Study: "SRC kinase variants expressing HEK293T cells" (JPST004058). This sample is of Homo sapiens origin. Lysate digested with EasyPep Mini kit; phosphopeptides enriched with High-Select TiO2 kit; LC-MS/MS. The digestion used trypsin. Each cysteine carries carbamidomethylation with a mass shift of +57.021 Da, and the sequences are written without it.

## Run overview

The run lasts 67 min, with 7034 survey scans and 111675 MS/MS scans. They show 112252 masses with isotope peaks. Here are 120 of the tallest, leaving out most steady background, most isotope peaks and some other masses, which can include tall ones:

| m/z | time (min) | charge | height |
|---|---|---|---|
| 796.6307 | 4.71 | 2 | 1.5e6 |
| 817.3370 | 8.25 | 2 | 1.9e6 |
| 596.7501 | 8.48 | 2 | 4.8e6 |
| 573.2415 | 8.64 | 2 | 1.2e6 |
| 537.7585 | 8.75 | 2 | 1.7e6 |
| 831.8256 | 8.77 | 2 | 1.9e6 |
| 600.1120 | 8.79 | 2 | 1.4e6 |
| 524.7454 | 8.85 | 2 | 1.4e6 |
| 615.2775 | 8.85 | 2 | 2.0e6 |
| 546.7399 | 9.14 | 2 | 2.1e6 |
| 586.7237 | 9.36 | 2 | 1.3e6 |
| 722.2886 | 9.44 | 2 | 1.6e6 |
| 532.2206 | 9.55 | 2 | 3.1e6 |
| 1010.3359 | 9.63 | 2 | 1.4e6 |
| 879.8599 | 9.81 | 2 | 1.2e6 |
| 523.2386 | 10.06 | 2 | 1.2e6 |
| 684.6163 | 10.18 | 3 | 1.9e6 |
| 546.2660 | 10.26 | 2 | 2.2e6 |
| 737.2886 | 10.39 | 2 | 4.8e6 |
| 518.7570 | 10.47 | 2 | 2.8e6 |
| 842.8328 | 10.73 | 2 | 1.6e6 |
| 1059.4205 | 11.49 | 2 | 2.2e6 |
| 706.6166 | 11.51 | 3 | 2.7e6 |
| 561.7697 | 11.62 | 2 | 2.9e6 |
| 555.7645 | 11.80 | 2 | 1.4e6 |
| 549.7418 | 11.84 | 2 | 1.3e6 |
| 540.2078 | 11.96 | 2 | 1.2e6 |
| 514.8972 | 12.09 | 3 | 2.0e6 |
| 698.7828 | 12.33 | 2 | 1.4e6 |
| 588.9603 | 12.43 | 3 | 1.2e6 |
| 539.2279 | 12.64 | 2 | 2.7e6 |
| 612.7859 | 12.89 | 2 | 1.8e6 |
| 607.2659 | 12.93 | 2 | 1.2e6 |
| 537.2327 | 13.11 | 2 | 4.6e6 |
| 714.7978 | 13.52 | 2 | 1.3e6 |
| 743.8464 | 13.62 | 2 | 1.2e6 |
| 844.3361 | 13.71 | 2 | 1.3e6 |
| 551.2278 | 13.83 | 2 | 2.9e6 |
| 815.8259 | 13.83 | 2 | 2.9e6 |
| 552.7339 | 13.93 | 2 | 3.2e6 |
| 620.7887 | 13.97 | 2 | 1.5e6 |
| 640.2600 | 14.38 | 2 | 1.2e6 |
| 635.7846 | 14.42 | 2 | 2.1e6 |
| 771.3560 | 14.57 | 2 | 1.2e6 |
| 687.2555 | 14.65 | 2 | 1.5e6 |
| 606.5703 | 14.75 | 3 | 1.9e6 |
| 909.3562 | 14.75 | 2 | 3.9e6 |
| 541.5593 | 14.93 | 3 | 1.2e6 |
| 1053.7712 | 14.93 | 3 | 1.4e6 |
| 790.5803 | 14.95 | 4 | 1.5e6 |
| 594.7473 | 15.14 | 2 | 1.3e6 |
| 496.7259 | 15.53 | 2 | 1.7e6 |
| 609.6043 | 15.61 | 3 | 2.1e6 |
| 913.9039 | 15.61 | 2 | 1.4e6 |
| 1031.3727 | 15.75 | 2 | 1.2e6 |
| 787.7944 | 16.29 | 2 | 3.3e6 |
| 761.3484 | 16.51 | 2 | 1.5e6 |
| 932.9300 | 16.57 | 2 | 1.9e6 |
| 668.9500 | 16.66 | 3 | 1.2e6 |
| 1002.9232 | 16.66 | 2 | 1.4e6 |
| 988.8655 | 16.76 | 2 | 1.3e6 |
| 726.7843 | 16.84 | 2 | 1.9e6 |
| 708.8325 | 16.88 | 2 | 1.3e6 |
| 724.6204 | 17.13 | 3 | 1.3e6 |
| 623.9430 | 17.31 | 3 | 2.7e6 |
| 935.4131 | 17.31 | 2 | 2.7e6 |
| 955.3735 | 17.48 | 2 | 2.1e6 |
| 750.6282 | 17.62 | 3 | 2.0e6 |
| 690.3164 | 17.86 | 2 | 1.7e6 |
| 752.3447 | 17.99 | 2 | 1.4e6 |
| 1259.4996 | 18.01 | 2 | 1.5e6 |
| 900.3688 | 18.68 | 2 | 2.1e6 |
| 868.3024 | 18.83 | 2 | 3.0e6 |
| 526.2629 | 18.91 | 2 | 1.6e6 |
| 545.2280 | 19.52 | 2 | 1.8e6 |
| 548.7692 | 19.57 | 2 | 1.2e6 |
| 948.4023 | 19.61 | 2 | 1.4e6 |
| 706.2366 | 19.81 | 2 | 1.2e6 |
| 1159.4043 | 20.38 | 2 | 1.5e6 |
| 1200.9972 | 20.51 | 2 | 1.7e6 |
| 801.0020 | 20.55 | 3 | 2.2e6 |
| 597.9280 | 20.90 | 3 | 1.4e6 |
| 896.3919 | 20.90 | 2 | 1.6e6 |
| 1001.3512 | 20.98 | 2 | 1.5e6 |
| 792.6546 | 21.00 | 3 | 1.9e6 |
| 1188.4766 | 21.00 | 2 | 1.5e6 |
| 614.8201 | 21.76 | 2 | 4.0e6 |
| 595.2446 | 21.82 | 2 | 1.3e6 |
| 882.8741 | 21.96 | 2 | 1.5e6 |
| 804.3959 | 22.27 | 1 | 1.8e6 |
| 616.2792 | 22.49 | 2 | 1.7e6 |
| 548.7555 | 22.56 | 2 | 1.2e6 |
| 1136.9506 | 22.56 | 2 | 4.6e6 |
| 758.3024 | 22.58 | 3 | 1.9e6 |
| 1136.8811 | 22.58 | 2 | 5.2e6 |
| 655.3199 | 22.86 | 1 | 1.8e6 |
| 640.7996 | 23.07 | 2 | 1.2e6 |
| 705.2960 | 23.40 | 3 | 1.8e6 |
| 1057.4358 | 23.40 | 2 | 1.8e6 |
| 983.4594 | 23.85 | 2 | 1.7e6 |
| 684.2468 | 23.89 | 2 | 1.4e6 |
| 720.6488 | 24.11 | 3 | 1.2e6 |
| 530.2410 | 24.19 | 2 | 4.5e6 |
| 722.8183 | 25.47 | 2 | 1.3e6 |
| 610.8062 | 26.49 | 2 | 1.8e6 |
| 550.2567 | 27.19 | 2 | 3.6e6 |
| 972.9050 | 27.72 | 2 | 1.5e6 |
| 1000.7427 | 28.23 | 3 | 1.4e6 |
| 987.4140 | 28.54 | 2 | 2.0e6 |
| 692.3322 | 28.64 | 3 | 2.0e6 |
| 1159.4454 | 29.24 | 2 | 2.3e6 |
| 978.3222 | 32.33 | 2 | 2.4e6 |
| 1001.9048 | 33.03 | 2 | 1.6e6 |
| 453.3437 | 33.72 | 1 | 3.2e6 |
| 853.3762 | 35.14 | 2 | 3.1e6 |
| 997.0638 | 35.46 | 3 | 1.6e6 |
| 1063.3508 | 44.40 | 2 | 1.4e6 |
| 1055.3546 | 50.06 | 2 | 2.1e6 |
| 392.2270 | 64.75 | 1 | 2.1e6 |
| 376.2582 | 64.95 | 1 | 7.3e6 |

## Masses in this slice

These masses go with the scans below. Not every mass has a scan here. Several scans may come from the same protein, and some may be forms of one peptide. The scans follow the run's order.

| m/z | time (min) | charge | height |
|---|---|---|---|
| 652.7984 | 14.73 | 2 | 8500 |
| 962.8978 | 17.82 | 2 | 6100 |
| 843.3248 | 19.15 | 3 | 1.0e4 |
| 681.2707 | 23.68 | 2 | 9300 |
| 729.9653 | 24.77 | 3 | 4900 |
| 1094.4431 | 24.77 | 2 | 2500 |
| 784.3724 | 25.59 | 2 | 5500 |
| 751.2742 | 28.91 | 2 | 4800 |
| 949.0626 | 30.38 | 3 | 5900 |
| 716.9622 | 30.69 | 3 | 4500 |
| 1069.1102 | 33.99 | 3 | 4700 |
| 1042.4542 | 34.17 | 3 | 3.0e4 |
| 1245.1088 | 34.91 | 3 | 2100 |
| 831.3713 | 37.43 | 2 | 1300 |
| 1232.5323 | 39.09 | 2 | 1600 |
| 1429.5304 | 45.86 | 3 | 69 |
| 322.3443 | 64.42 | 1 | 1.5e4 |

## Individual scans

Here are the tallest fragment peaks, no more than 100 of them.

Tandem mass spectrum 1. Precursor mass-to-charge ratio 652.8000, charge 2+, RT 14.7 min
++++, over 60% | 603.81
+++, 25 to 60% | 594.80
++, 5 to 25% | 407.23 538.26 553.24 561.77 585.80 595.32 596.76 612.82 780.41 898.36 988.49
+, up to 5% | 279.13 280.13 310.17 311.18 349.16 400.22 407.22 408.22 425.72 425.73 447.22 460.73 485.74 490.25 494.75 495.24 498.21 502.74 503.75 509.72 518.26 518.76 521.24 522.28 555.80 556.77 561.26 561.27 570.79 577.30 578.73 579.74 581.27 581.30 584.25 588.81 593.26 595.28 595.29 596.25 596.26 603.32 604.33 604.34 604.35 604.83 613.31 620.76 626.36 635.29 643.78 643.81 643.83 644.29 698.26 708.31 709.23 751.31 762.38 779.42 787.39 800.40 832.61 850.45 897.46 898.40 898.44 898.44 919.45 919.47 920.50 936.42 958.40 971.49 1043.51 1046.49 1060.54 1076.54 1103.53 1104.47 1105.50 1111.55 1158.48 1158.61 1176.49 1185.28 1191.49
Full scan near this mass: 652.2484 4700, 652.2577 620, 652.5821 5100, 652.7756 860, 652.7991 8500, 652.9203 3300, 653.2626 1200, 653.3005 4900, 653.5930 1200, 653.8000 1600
Fragment ions: 310.17 [y2], 407.23 [y3], 425.72 [y7²⁺], 460.73 [y8-NH3²⁺], 498.21 [b9²⁺], 503.75 [y9-H3PO4²⁺], 518.26 [y4-H2O], 579.74 [b10²⁺], 596.26 [y10²⁺], 596.76 [y10²⁺+i], 603.81 [p-H3PO4²⁺], 643.78 [p-H2O²⁺], 644.29 [p-NH3²⁺], 751.31 [b7-H2O], 762.38 [y6-NH3], 800.40 [b8-H3PO4], 850.45 [y7], 898.36 [b8], 919.47 [y8-H2O], 1104.47 [y9], 1158.48 [b10], 1191.49 [y10]
Best hit: LSS[Phospho]SASREPYK (confidence 0.50); alternatively LSSS[Phospho]ASREPYK (confidence 0.50)

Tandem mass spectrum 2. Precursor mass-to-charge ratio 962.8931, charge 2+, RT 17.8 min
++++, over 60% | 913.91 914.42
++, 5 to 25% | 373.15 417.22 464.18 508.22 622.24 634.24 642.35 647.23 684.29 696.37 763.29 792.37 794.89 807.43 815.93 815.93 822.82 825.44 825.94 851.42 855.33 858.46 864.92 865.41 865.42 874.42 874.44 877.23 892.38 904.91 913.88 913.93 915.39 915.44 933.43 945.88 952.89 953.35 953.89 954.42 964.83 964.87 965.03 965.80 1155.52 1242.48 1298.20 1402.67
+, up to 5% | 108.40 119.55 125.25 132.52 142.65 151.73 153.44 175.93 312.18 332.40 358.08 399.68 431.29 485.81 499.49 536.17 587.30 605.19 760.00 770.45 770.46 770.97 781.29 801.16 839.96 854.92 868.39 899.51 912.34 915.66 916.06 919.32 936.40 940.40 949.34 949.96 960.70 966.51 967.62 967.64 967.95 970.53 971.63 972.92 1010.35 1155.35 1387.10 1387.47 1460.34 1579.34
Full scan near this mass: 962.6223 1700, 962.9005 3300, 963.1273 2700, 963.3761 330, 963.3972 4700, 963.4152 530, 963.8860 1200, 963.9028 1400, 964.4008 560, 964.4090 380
Fragment ions: no assignments
Best hit: no confident match

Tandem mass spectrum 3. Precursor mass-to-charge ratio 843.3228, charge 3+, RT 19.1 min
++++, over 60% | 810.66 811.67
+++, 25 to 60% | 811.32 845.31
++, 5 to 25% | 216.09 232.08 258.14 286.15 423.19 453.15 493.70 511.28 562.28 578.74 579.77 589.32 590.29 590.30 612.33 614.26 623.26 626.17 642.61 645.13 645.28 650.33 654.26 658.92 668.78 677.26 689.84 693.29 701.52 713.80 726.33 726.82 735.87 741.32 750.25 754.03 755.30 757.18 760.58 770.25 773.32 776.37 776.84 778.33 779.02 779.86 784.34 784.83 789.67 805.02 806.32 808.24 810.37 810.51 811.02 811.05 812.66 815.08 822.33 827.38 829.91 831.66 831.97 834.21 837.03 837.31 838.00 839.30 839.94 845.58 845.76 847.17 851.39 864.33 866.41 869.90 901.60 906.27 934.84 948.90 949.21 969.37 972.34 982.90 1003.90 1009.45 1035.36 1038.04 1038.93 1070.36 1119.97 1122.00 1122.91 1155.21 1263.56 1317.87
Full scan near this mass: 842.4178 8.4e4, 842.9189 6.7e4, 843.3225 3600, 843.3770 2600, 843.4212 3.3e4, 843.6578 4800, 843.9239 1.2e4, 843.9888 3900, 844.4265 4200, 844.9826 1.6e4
Fragment ions: 286.15 [b2], 453.15 [b3], 589.32 [y5], 623.26 [b5], 726.33 [y12²⁺], 810.66 [p-H3PO4³⁺], 837.31 [p-H2O³⁺], 839.30 [b14²⁺], 851.39 [y7], 864.33 [b8-H3PO4], 1070.36 [b18²⁺]
Best hit: RES[Phospho]VAS[Phospho]GDDRAEEDM[Oxidation]DEAIEK (confidence 0.90)

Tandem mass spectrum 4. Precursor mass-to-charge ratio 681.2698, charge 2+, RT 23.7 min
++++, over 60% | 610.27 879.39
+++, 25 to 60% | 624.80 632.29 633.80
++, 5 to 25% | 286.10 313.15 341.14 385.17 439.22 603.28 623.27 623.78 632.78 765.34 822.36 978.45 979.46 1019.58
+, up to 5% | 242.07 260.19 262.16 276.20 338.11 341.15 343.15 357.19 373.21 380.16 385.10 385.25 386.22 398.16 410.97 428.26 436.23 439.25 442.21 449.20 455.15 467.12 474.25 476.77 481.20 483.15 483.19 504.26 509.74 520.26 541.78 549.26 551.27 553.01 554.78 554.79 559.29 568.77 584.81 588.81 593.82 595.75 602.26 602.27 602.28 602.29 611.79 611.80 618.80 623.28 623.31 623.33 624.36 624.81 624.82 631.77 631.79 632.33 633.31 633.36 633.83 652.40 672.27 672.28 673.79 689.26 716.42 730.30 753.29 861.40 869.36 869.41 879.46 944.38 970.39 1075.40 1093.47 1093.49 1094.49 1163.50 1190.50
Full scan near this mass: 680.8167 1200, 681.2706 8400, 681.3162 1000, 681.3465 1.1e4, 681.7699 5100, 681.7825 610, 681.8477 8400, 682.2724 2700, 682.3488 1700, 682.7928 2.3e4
Fragment ions: 286.10 [b3-H3PO4], 385.17 [b4-H3PO4], 439.22 [y3], 455.15 [a4], 483.15 [b4], 602.28 [y4], 632.29 [p-H3PO4²⁺], 672.27 [p-H2O²⁺], 765.34 [y5], 822.36 [y6], 879.39 [y7], 978.45 [y8], 979.46 [y8+i], 1093.49 [y9], 1094.49 [y9+i]
Best hit: TS[Phospho]DVGGYYYEK (confidence 0.55); alternatively T[Phospho]SDVGGYYYEK (confidence 0.40)

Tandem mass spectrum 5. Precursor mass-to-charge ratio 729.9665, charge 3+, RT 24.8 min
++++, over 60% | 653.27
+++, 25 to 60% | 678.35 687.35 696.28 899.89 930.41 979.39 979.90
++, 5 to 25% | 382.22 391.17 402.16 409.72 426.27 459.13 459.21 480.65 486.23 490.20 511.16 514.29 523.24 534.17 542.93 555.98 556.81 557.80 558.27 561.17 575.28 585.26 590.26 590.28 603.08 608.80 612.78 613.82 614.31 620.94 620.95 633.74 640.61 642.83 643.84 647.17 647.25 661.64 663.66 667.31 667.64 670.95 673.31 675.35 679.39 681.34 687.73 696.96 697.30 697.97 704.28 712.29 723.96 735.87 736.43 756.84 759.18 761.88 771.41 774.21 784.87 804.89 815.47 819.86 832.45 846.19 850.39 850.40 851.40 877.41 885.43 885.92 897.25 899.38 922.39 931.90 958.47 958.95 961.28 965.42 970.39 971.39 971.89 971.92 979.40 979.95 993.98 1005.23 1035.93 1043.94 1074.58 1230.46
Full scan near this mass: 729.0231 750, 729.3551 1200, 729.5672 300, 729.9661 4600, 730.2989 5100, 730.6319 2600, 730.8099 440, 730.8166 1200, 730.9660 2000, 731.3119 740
Fragment ions: 556.81 [y10²⁺], 642.83 [y12²⁺], 653.27 [y17³⁺], 678.35 [y13²⁺], 687.35 [y6], 696.28 [y18³⁺], 697.30 [p-H3PO4³⁺], 723.96 [p-H2O³⁺], 735.87 [y14²⁺], 850.39 [y16-H3PO4²⁺], 899.38 [y16²⁺], 899.89 [y16²⁺+i], 930.41 [y17-H3PO4²⁺], 970.39 [y17-H2O²⁺], 979.39 [y17²⁺]
Best hit: TECCS[Phospho]DAGDSPLKPVSCPK (confidence 0.90)

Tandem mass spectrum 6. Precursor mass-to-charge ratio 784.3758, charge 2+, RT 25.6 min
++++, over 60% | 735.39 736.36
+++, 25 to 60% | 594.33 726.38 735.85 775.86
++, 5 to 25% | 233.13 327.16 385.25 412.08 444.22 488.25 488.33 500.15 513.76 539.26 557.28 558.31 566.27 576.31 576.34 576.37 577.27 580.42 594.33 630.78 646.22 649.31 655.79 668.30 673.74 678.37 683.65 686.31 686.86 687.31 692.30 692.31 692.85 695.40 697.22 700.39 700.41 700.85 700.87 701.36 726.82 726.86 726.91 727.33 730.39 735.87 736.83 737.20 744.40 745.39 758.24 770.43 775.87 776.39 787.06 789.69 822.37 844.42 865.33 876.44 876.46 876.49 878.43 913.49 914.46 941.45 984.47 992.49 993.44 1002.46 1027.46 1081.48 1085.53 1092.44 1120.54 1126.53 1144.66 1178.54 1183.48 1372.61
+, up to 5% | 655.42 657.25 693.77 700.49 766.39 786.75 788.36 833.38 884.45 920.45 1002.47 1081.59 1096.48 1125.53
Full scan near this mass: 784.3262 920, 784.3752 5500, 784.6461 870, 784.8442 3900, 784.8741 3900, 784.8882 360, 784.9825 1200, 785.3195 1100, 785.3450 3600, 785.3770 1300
Fragment ions: 385.25 [y3], 488.25 [b5], 566.27 [y4], 735.39 [p-H3PO4²⁺], 745.39 [b7], 775.86 [p-NH3²⁺], 984.47 [b9-H2O], 1002.47 [b9], 1085.53 [b10-H3PO4], 1183.48 [b10]
Best hit: GKQSSRTPCT[Phospho]LPR (confidence 0.80)

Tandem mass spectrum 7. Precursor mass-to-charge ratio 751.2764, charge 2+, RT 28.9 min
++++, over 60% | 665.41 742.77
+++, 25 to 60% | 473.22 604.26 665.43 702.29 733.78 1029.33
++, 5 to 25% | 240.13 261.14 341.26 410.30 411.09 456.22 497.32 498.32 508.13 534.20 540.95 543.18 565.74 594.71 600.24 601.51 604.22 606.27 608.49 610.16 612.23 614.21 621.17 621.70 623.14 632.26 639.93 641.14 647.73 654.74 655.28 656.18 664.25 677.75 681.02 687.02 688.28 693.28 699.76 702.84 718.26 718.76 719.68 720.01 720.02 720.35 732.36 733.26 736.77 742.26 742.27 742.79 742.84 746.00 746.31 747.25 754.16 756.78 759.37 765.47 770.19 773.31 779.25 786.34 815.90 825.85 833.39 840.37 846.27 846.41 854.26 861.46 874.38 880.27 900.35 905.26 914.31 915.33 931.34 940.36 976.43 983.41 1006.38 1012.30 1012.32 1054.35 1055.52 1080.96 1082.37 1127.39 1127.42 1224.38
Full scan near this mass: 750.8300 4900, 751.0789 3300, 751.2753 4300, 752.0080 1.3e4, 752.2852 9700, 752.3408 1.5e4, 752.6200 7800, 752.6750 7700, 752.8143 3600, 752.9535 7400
Fragment ions: 261.14 [y2], 411.09 [b3], 473.22 [y4], 604.26 [y5], 623.14 [b5-H2O], 641.14 [b5], 677.75 [b11²⁺], 702.29 [p-H3PO4²⁺], 732.36 [y6], 742.27 [p-H2O²⁺], 770.19 [b6], 880.27 [b7-H2O], 931.34 [b8-H3PO4], 976.43 [y8], 1012.30 [b8-NH3], 1029.33 [b8], 1224.38 [b10-NH3]
Best hit: QDS[Phospho]DDEKMPDLE (confidence 0.99)

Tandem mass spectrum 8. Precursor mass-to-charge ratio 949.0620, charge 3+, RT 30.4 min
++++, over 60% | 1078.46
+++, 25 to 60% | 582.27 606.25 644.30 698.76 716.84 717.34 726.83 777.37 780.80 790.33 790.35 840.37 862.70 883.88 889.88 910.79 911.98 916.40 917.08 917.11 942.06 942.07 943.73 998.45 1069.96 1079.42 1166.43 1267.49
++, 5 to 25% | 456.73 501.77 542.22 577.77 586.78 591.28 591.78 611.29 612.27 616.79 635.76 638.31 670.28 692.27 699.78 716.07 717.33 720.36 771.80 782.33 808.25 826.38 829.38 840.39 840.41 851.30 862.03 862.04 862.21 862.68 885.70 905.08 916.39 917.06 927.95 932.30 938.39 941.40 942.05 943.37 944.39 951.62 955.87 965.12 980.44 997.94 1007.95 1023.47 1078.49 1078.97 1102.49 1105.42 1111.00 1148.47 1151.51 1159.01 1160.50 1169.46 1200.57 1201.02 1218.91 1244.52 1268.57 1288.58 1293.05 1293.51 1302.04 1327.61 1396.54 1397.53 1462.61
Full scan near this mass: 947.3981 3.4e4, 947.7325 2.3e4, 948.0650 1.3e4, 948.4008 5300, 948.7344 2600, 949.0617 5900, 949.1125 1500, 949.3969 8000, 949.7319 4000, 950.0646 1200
Fragment ions: 698.76 [y11²⁺], 771.80 [y12-NH3²⁺], 840.37 [b14²⁺], 851.30 [y6], 883.88 [b15²⁺], 916.40 [p-H3PO4³⁺], 941.40 [b16²⁺], 943.37 [p-NH3³⁺], 997.94 [b17²⁺], 998.45 [b17²⁺+i], 1079.42 [y8], 1166.43 [y9], 1267.49 [y10], 1268.57 [b11-H2O], 1396.54 [y11]
Best hit: ITRTPQASTY[Phospho]SYETSDLCY[Phospho]TAEK (confidence 0.35); alternatively ITRT[Phospho]PQASTYSYETSDLCY[Phospho]TAEK (confidence 0.35); alternatively ITRTPQAS[Phospho]TYSYETSDLCY[Phospho]TAEK (confidence 0.05); alternatively IT[Phospho]RTPQASTYSYETSDLCY[Phospho]TAEK (confidence 0.05)

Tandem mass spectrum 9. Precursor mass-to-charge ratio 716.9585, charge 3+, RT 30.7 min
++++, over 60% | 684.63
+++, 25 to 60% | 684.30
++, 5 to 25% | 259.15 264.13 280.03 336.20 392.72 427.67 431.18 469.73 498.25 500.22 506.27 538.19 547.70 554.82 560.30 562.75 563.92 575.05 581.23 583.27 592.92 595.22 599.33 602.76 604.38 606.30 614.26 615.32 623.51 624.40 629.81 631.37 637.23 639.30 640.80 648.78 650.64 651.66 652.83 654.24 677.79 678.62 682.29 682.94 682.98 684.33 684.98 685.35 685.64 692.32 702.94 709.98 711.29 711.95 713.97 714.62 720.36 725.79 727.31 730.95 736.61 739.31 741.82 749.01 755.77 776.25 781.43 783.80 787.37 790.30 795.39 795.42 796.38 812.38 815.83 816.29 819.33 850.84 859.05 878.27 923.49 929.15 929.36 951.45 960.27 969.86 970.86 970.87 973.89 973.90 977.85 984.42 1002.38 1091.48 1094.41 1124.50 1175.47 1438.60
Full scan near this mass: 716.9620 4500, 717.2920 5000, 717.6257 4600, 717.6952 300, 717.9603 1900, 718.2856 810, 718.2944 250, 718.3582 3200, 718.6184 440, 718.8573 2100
Fragment ions: 562.75 [y8²⁺], 631.37 [y5], 648.78 [y10²⁺], 684.30 [p-H3PO4³⁺], 711.29 [p-NH3³⁺], 812.38 [b8-H3PO4], 819.33 [y13²⁺], 973.89 [y15²⁺], 1124.50 [y8]
Best hit: TTKT[Phospho]PEDGDYS[Phospho]YEIIEK (confidence 0.35); alternatively TTKT[Phospho]PEDGDY[Phospho]SYEIIEK (confidence 0.20); alternatively TTKT[Phospho]PEDGDYSY[Phospho]EIIEK (confidence 0.20)

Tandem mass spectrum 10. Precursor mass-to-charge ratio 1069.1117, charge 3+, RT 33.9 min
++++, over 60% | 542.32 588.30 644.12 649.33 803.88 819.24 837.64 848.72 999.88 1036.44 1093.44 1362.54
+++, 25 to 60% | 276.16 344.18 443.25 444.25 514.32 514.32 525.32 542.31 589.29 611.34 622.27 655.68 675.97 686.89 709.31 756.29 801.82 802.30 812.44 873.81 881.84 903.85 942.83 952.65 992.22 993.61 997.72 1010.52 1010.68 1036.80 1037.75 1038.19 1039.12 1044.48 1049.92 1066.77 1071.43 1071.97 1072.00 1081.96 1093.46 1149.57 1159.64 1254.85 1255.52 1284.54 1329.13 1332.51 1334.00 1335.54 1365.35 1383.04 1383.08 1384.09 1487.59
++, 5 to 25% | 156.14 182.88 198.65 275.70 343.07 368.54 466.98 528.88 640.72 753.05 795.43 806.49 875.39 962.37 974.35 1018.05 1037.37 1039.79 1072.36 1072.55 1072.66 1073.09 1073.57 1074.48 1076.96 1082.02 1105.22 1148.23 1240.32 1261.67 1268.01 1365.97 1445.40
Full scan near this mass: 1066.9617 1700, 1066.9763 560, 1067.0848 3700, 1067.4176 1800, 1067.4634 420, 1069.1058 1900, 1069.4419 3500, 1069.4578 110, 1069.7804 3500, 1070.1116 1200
Fragment ions: 276.16 [y2], 344.18 [b3], 443.25 [b4], 514.32 [a5], 542.32 [b5], 589.29 [y5], 611.34 [b6-H3PO4], 709.31 [b6], 756.29 [y6], 795.43 [b8-H3PO4], 875.39 [b8-H2O], 999.88 [y17²⁺], 1010.52 [b10-H3PO4], 1036.44 [p-H3PO4³⁺], 1071.43 [b20-NH3²⁺], 1332.51 [y23²⁺], 1487.59 [y26-NH3²⁺]
Best hit: TLEVVS[Phospho]PSQSVTGSAGHT[Phospho]PYYQS[Phospho]PTDEK (confidence 0.35); alternatively TLEVVS[Phospho]PSQSVTGS[Phospho]AGHTPYYQS[Phospho]PTDEK (confidence 0.15); alternatively TLEVVS[Phospho]PSQSVT[Phospho]GSAGHTPYYQS[Phospho]PTDEK (confidence 0.10); alternatively TLEVVS[Phospho]PSQSVTGSAGHTPYY[Phospho]QS[Phospho]PTDEK (confidence 0.05)

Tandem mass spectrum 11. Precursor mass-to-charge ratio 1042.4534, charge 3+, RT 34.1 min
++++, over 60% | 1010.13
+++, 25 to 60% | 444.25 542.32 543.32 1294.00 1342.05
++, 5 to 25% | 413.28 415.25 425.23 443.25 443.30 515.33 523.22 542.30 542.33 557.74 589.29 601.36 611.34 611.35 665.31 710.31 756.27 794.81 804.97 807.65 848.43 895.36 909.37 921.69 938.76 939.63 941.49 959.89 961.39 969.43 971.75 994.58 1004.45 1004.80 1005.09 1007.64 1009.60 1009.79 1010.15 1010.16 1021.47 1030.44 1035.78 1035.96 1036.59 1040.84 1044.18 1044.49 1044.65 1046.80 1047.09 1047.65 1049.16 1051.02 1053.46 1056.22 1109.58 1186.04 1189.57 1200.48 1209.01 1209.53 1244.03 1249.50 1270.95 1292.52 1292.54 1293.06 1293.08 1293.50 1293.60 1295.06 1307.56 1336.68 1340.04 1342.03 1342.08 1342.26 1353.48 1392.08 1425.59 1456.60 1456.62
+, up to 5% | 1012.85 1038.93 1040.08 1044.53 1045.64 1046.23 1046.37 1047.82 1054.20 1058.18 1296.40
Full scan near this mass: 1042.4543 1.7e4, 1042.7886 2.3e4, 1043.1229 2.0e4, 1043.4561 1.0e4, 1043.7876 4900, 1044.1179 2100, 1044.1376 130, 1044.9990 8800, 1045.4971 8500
Fragment ions: 425.23 [b4-H2O], 443.25 [b4], 542.32 [b5], 589.29 [y5], 611.34 [b6-H3PO4], 756.27 [y6], 909.37 [y16²⁺], 959.89 [y17²⁺], 1004.45 [b9-NH3], 1009.79 [p-H3PO4³⁺], 1021.47 [b9], 1109.58 [b11-H3PO4], 1209.01 [y22²⁺], 1209.53 [y10-H3PO4], 1292.52 [y23²⁺], 1293.06 [y24-H3PO4²⁺], 1342.05 [y24²⁺], 1425.59 [b26²⁺]
Best hit: TLEVVS[Phospho]PSQSVTGSAGHTPYYQS[Phospho]PTDEK (confidence 0.35); alternatively TLEVVSPSQS[Phospho]VTGSAGHTPYYQS[Phospho]PTDEK (confidence 0.25); alternatively TLEVVSPSQSVTGSAGHT[Phospho]PYYQS[Phospho]PTDEK (confidence 0.10); alternatively TLEVVSPS[Phospho]QSVTGSAGHTPYYQS[Phospho]PTDEK (confidence 0.10)

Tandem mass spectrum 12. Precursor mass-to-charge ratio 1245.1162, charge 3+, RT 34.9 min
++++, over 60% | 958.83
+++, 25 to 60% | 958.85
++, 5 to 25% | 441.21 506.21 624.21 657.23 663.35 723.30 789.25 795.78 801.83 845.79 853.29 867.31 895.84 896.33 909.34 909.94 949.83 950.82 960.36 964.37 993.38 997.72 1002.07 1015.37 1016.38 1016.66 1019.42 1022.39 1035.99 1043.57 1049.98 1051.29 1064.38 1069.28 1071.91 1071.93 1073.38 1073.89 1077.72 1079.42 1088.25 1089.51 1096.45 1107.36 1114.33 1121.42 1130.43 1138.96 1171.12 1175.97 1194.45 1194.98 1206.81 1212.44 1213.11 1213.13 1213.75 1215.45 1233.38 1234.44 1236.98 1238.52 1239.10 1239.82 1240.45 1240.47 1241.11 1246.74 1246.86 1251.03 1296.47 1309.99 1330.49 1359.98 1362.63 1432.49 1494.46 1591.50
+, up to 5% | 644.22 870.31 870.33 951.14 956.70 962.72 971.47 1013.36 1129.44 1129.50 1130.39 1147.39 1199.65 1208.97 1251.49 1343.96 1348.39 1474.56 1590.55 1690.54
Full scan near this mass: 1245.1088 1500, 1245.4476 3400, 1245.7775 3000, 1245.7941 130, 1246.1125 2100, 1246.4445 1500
Fragment ions: 506.21 [y4], 624.21 [b5-H2O], 845.79 [y15²⁺], 853.29 [b7-NH3], 870.31 [b7], 949.83 [y17-H2O²⁺], 958.83 [y17²⁺], 1015.37 [y18²⁺], 1064.38 [y19-NH3²⁺], 1212.44 [p-H3PO4³⁺], 1233.38 [y10], 1239.10 [p-H2O³⁺], 1309.99 [y25-H3PO4²⁺], 1330.49 [y24²⁺], 1348.39 [y11], 1432.49 [y26²⁺], 1591.50 [y14], 1690.54 [y15]
Best hit: FSEMM[Oxidation]NNM[Oxidation]GGDEDVDLPEVDGADDDS[Phospho]QDSDDEK (confidence 0.45); alternatively FSEM[Oxidation]MNNM[Oxidation]GGDEDVDLPEVDGADDDS[Phospho]QDSDDEK (confidence 0.35); alternatively FSEM[Oxidation]MNNM[Oxidation]GGDEDVDLPEVDGADDDSQDS[Phospho]DDEK (confidence 0.10)

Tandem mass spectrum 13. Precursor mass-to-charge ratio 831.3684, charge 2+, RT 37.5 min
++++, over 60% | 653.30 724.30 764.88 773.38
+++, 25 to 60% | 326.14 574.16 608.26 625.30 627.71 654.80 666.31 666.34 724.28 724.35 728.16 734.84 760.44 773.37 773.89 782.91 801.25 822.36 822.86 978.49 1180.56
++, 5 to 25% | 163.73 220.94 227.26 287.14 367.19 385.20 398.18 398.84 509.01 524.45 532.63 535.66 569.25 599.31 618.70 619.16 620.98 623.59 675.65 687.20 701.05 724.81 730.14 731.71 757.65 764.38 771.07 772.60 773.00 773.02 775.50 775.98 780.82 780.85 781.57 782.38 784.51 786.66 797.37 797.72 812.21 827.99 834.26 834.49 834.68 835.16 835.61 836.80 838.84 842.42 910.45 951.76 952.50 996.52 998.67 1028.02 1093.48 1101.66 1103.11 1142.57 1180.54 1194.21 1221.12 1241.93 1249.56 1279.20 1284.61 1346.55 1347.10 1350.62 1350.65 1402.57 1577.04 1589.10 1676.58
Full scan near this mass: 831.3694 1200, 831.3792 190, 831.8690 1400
Fragment ions: 569.25 [y5], 724.30 [y13²⁺], 780.85 [y14²⁺], 782.38 [p-H3PO4²⁺], 797.37 [y7], 822.36 [p-H2O²⁺], 822.86 [p-NH3²⁺], 910.45 [y8], 1093.48 [b10], 1346.55 [y12]
Best hit: TLTS[Phospho]PGDLDIYSGDK (confidence 0.85)

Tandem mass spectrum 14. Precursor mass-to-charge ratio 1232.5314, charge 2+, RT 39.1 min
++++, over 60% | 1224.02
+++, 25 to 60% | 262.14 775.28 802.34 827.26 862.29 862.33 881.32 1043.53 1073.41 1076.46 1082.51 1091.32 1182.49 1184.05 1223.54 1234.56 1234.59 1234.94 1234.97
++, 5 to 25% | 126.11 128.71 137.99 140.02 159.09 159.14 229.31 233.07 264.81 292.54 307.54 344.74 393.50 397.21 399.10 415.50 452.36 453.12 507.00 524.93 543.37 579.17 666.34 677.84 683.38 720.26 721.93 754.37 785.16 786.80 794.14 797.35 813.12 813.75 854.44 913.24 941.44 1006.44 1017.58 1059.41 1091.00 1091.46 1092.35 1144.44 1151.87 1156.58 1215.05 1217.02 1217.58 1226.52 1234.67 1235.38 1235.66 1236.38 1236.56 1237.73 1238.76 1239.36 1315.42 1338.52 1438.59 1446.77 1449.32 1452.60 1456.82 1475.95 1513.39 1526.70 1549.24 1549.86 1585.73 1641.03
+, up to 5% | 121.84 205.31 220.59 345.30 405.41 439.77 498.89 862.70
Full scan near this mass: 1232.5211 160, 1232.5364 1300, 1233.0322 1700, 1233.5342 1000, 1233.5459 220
Fragment ions: 262.14 [y2], 666.34 [y5], 854.44 [y7], 862.29 [b8-NH3], 941.44 [y8], 1091.00 [y20-H3PO4²⁺], 1144.44 [b11-H2O], 1223.54 [p-H2O²⁺], 1224.02 [p-NH3²⁺], 1585.73 [y14]
Best hit: QGSPDQVS[Phospho]PVSEMTSTSLYQDK (confidence 0.60); alternatively QGS[Phospho]PDQVSPVSEMTSTSLYQDK (confidence 0.30)

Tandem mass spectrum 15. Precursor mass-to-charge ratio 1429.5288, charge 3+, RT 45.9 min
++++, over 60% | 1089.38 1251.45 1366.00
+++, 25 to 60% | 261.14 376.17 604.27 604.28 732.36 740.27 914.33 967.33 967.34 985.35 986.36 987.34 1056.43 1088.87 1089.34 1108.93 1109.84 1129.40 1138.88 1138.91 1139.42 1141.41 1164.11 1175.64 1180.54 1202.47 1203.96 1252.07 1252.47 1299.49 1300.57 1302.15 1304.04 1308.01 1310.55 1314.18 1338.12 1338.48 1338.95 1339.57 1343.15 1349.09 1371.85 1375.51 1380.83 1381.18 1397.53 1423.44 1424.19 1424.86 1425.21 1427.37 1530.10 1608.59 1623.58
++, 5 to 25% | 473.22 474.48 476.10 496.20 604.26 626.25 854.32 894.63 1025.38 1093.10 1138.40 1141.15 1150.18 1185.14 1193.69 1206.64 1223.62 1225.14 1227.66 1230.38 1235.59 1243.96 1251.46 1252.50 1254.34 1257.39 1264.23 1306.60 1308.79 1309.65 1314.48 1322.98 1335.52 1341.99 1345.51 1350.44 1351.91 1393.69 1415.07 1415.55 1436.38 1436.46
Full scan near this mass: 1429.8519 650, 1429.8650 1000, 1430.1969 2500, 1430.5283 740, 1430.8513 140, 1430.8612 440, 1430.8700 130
Relative to scan 7, this peptide measures about 2785.03 Da heavier. Shared peaks include scan 7's y4, y5 and y6.
Fragment ions: 376.17 [y3], 473.22 [y4], 604.26 [y5], 732.36 [y6], 740.27 [b6], 854.32 [b7], 967.33 [y16²⁺], 967.34 [b8-H2O], 985.35 [b8], 1088.87 [y19²⁺], 1089.38 [y19²⁺+i], 1129.40 [y20-H2O²⁺], 1138.40 [y20²⁺], 1138.91 [y20²⁺+i], 1202.47 [y22-H3PO4²⁺], 1251.46 [y22²⁺], 1299.49 [y23-NH3²⁺], 1308.01 [y23²⁺], 1415.07 [y25²⁺]
Best hit: FSEMMNNMGGDEDVDLPEVDGADDDSQDS[Phospho]DDEKMPDLE (confidence 0.75); alternatively FSEMMNNMGGDEDVDLPEVDGADDDS[Phospho]QDSDDEKMPDLE (confidence 0.10)

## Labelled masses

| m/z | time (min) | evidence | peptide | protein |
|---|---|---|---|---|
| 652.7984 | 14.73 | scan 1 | LSS[Phospho]SASREPYK (site uncertain) | YTHDC1 |
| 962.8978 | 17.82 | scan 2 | unknown | - |
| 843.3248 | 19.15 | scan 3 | RES[Phospho]VAS[Phospho]GDDRAEEDM[Oxidation]DEAIEK | MAP1B |
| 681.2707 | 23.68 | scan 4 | TS[Phospho]DVGGYYYEK (site uncertain) | MAP1B |
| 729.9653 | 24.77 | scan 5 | TECCS[Phospho]DAGDSPLKPVSCPK | CCDC138 |
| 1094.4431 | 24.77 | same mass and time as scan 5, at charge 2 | TECCS[Phospho]DAGDSPLKPVSCPK | CCDC138 |
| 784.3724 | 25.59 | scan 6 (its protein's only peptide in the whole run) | GKQSSRTPCT[Phospho]LPR (uncertain) | COLQ, if the peptide is right (rests on one peptide) |
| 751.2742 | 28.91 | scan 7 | QDS[Phospho]DDEKMPDLE | PTGES3 |
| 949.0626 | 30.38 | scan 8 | ITRTPQASTY[Phospho]SYETSDLCY[Phospho]TAEK (only a guess) | MAP1B, if the peptide is right |
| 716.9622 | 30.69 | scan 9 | TTKT[Phospho]PEDGDYS[Phospho]YEIIEK (only a guess) | MAP1B, if the peptide is right |
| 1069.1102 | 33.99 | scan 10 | TLEVVS[Phospho]PSQSVTGSAGHT[Phospho]PYYQS[Phospho]PTDEK (only a guess) | MAP1B, if the peptide is right |
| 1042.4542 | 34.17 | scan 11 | TLEVVS[Phospho]PSQSVTGSAGHTPYYQS[Phospho]PTDEK (only a guess) | MAP1B, if the peptide is right |
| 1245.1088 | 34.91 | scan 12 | FSEMM[Oxidation]NNM[Oxidation]GGDEDVDLPEVDGADDDS[Phospho]QDSDDEK (site uncertain) | PTGES3 |
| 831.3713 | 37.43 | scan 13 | TLTS[Phospho]PGDLDIYSGDK | CCDC138 |
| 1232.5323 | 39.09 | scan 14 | QGSPDQVS[Phospho]PVSEMTSTSLYQDK (site uncertain) | MAP1B |
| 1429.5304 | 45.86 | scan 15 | FSEMMNNMGGDEDVDLPEVDGADDDSQDS[Phospho]DDEKMPDLE (site uncertain) | PTGES3 |
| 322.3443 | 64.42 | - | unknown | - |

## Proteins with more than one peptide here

- Scans 3, 4 and 14: 3 peptides of Microtubule-associated protein 1B (MAP1B, P46821). These scans cover residues 990-1010, 1436-1457 and 1898-1908 of its 2468 residues. Scans 8, 9, 10 and 11 may belong here too.
- Scans 5 and 13: 2 peptides of Coiled-coil domain-containing protein 138 (CCDC138, Q96M89). These scans cover residues 46-60 and 145-163 of its 665 residues.
- Scans 7, 12 and 15: 3 peptides of Prostaglandin E synthase 3 (PTGES3, Q15185). These scans cover residues 123-160 of its 160 residues.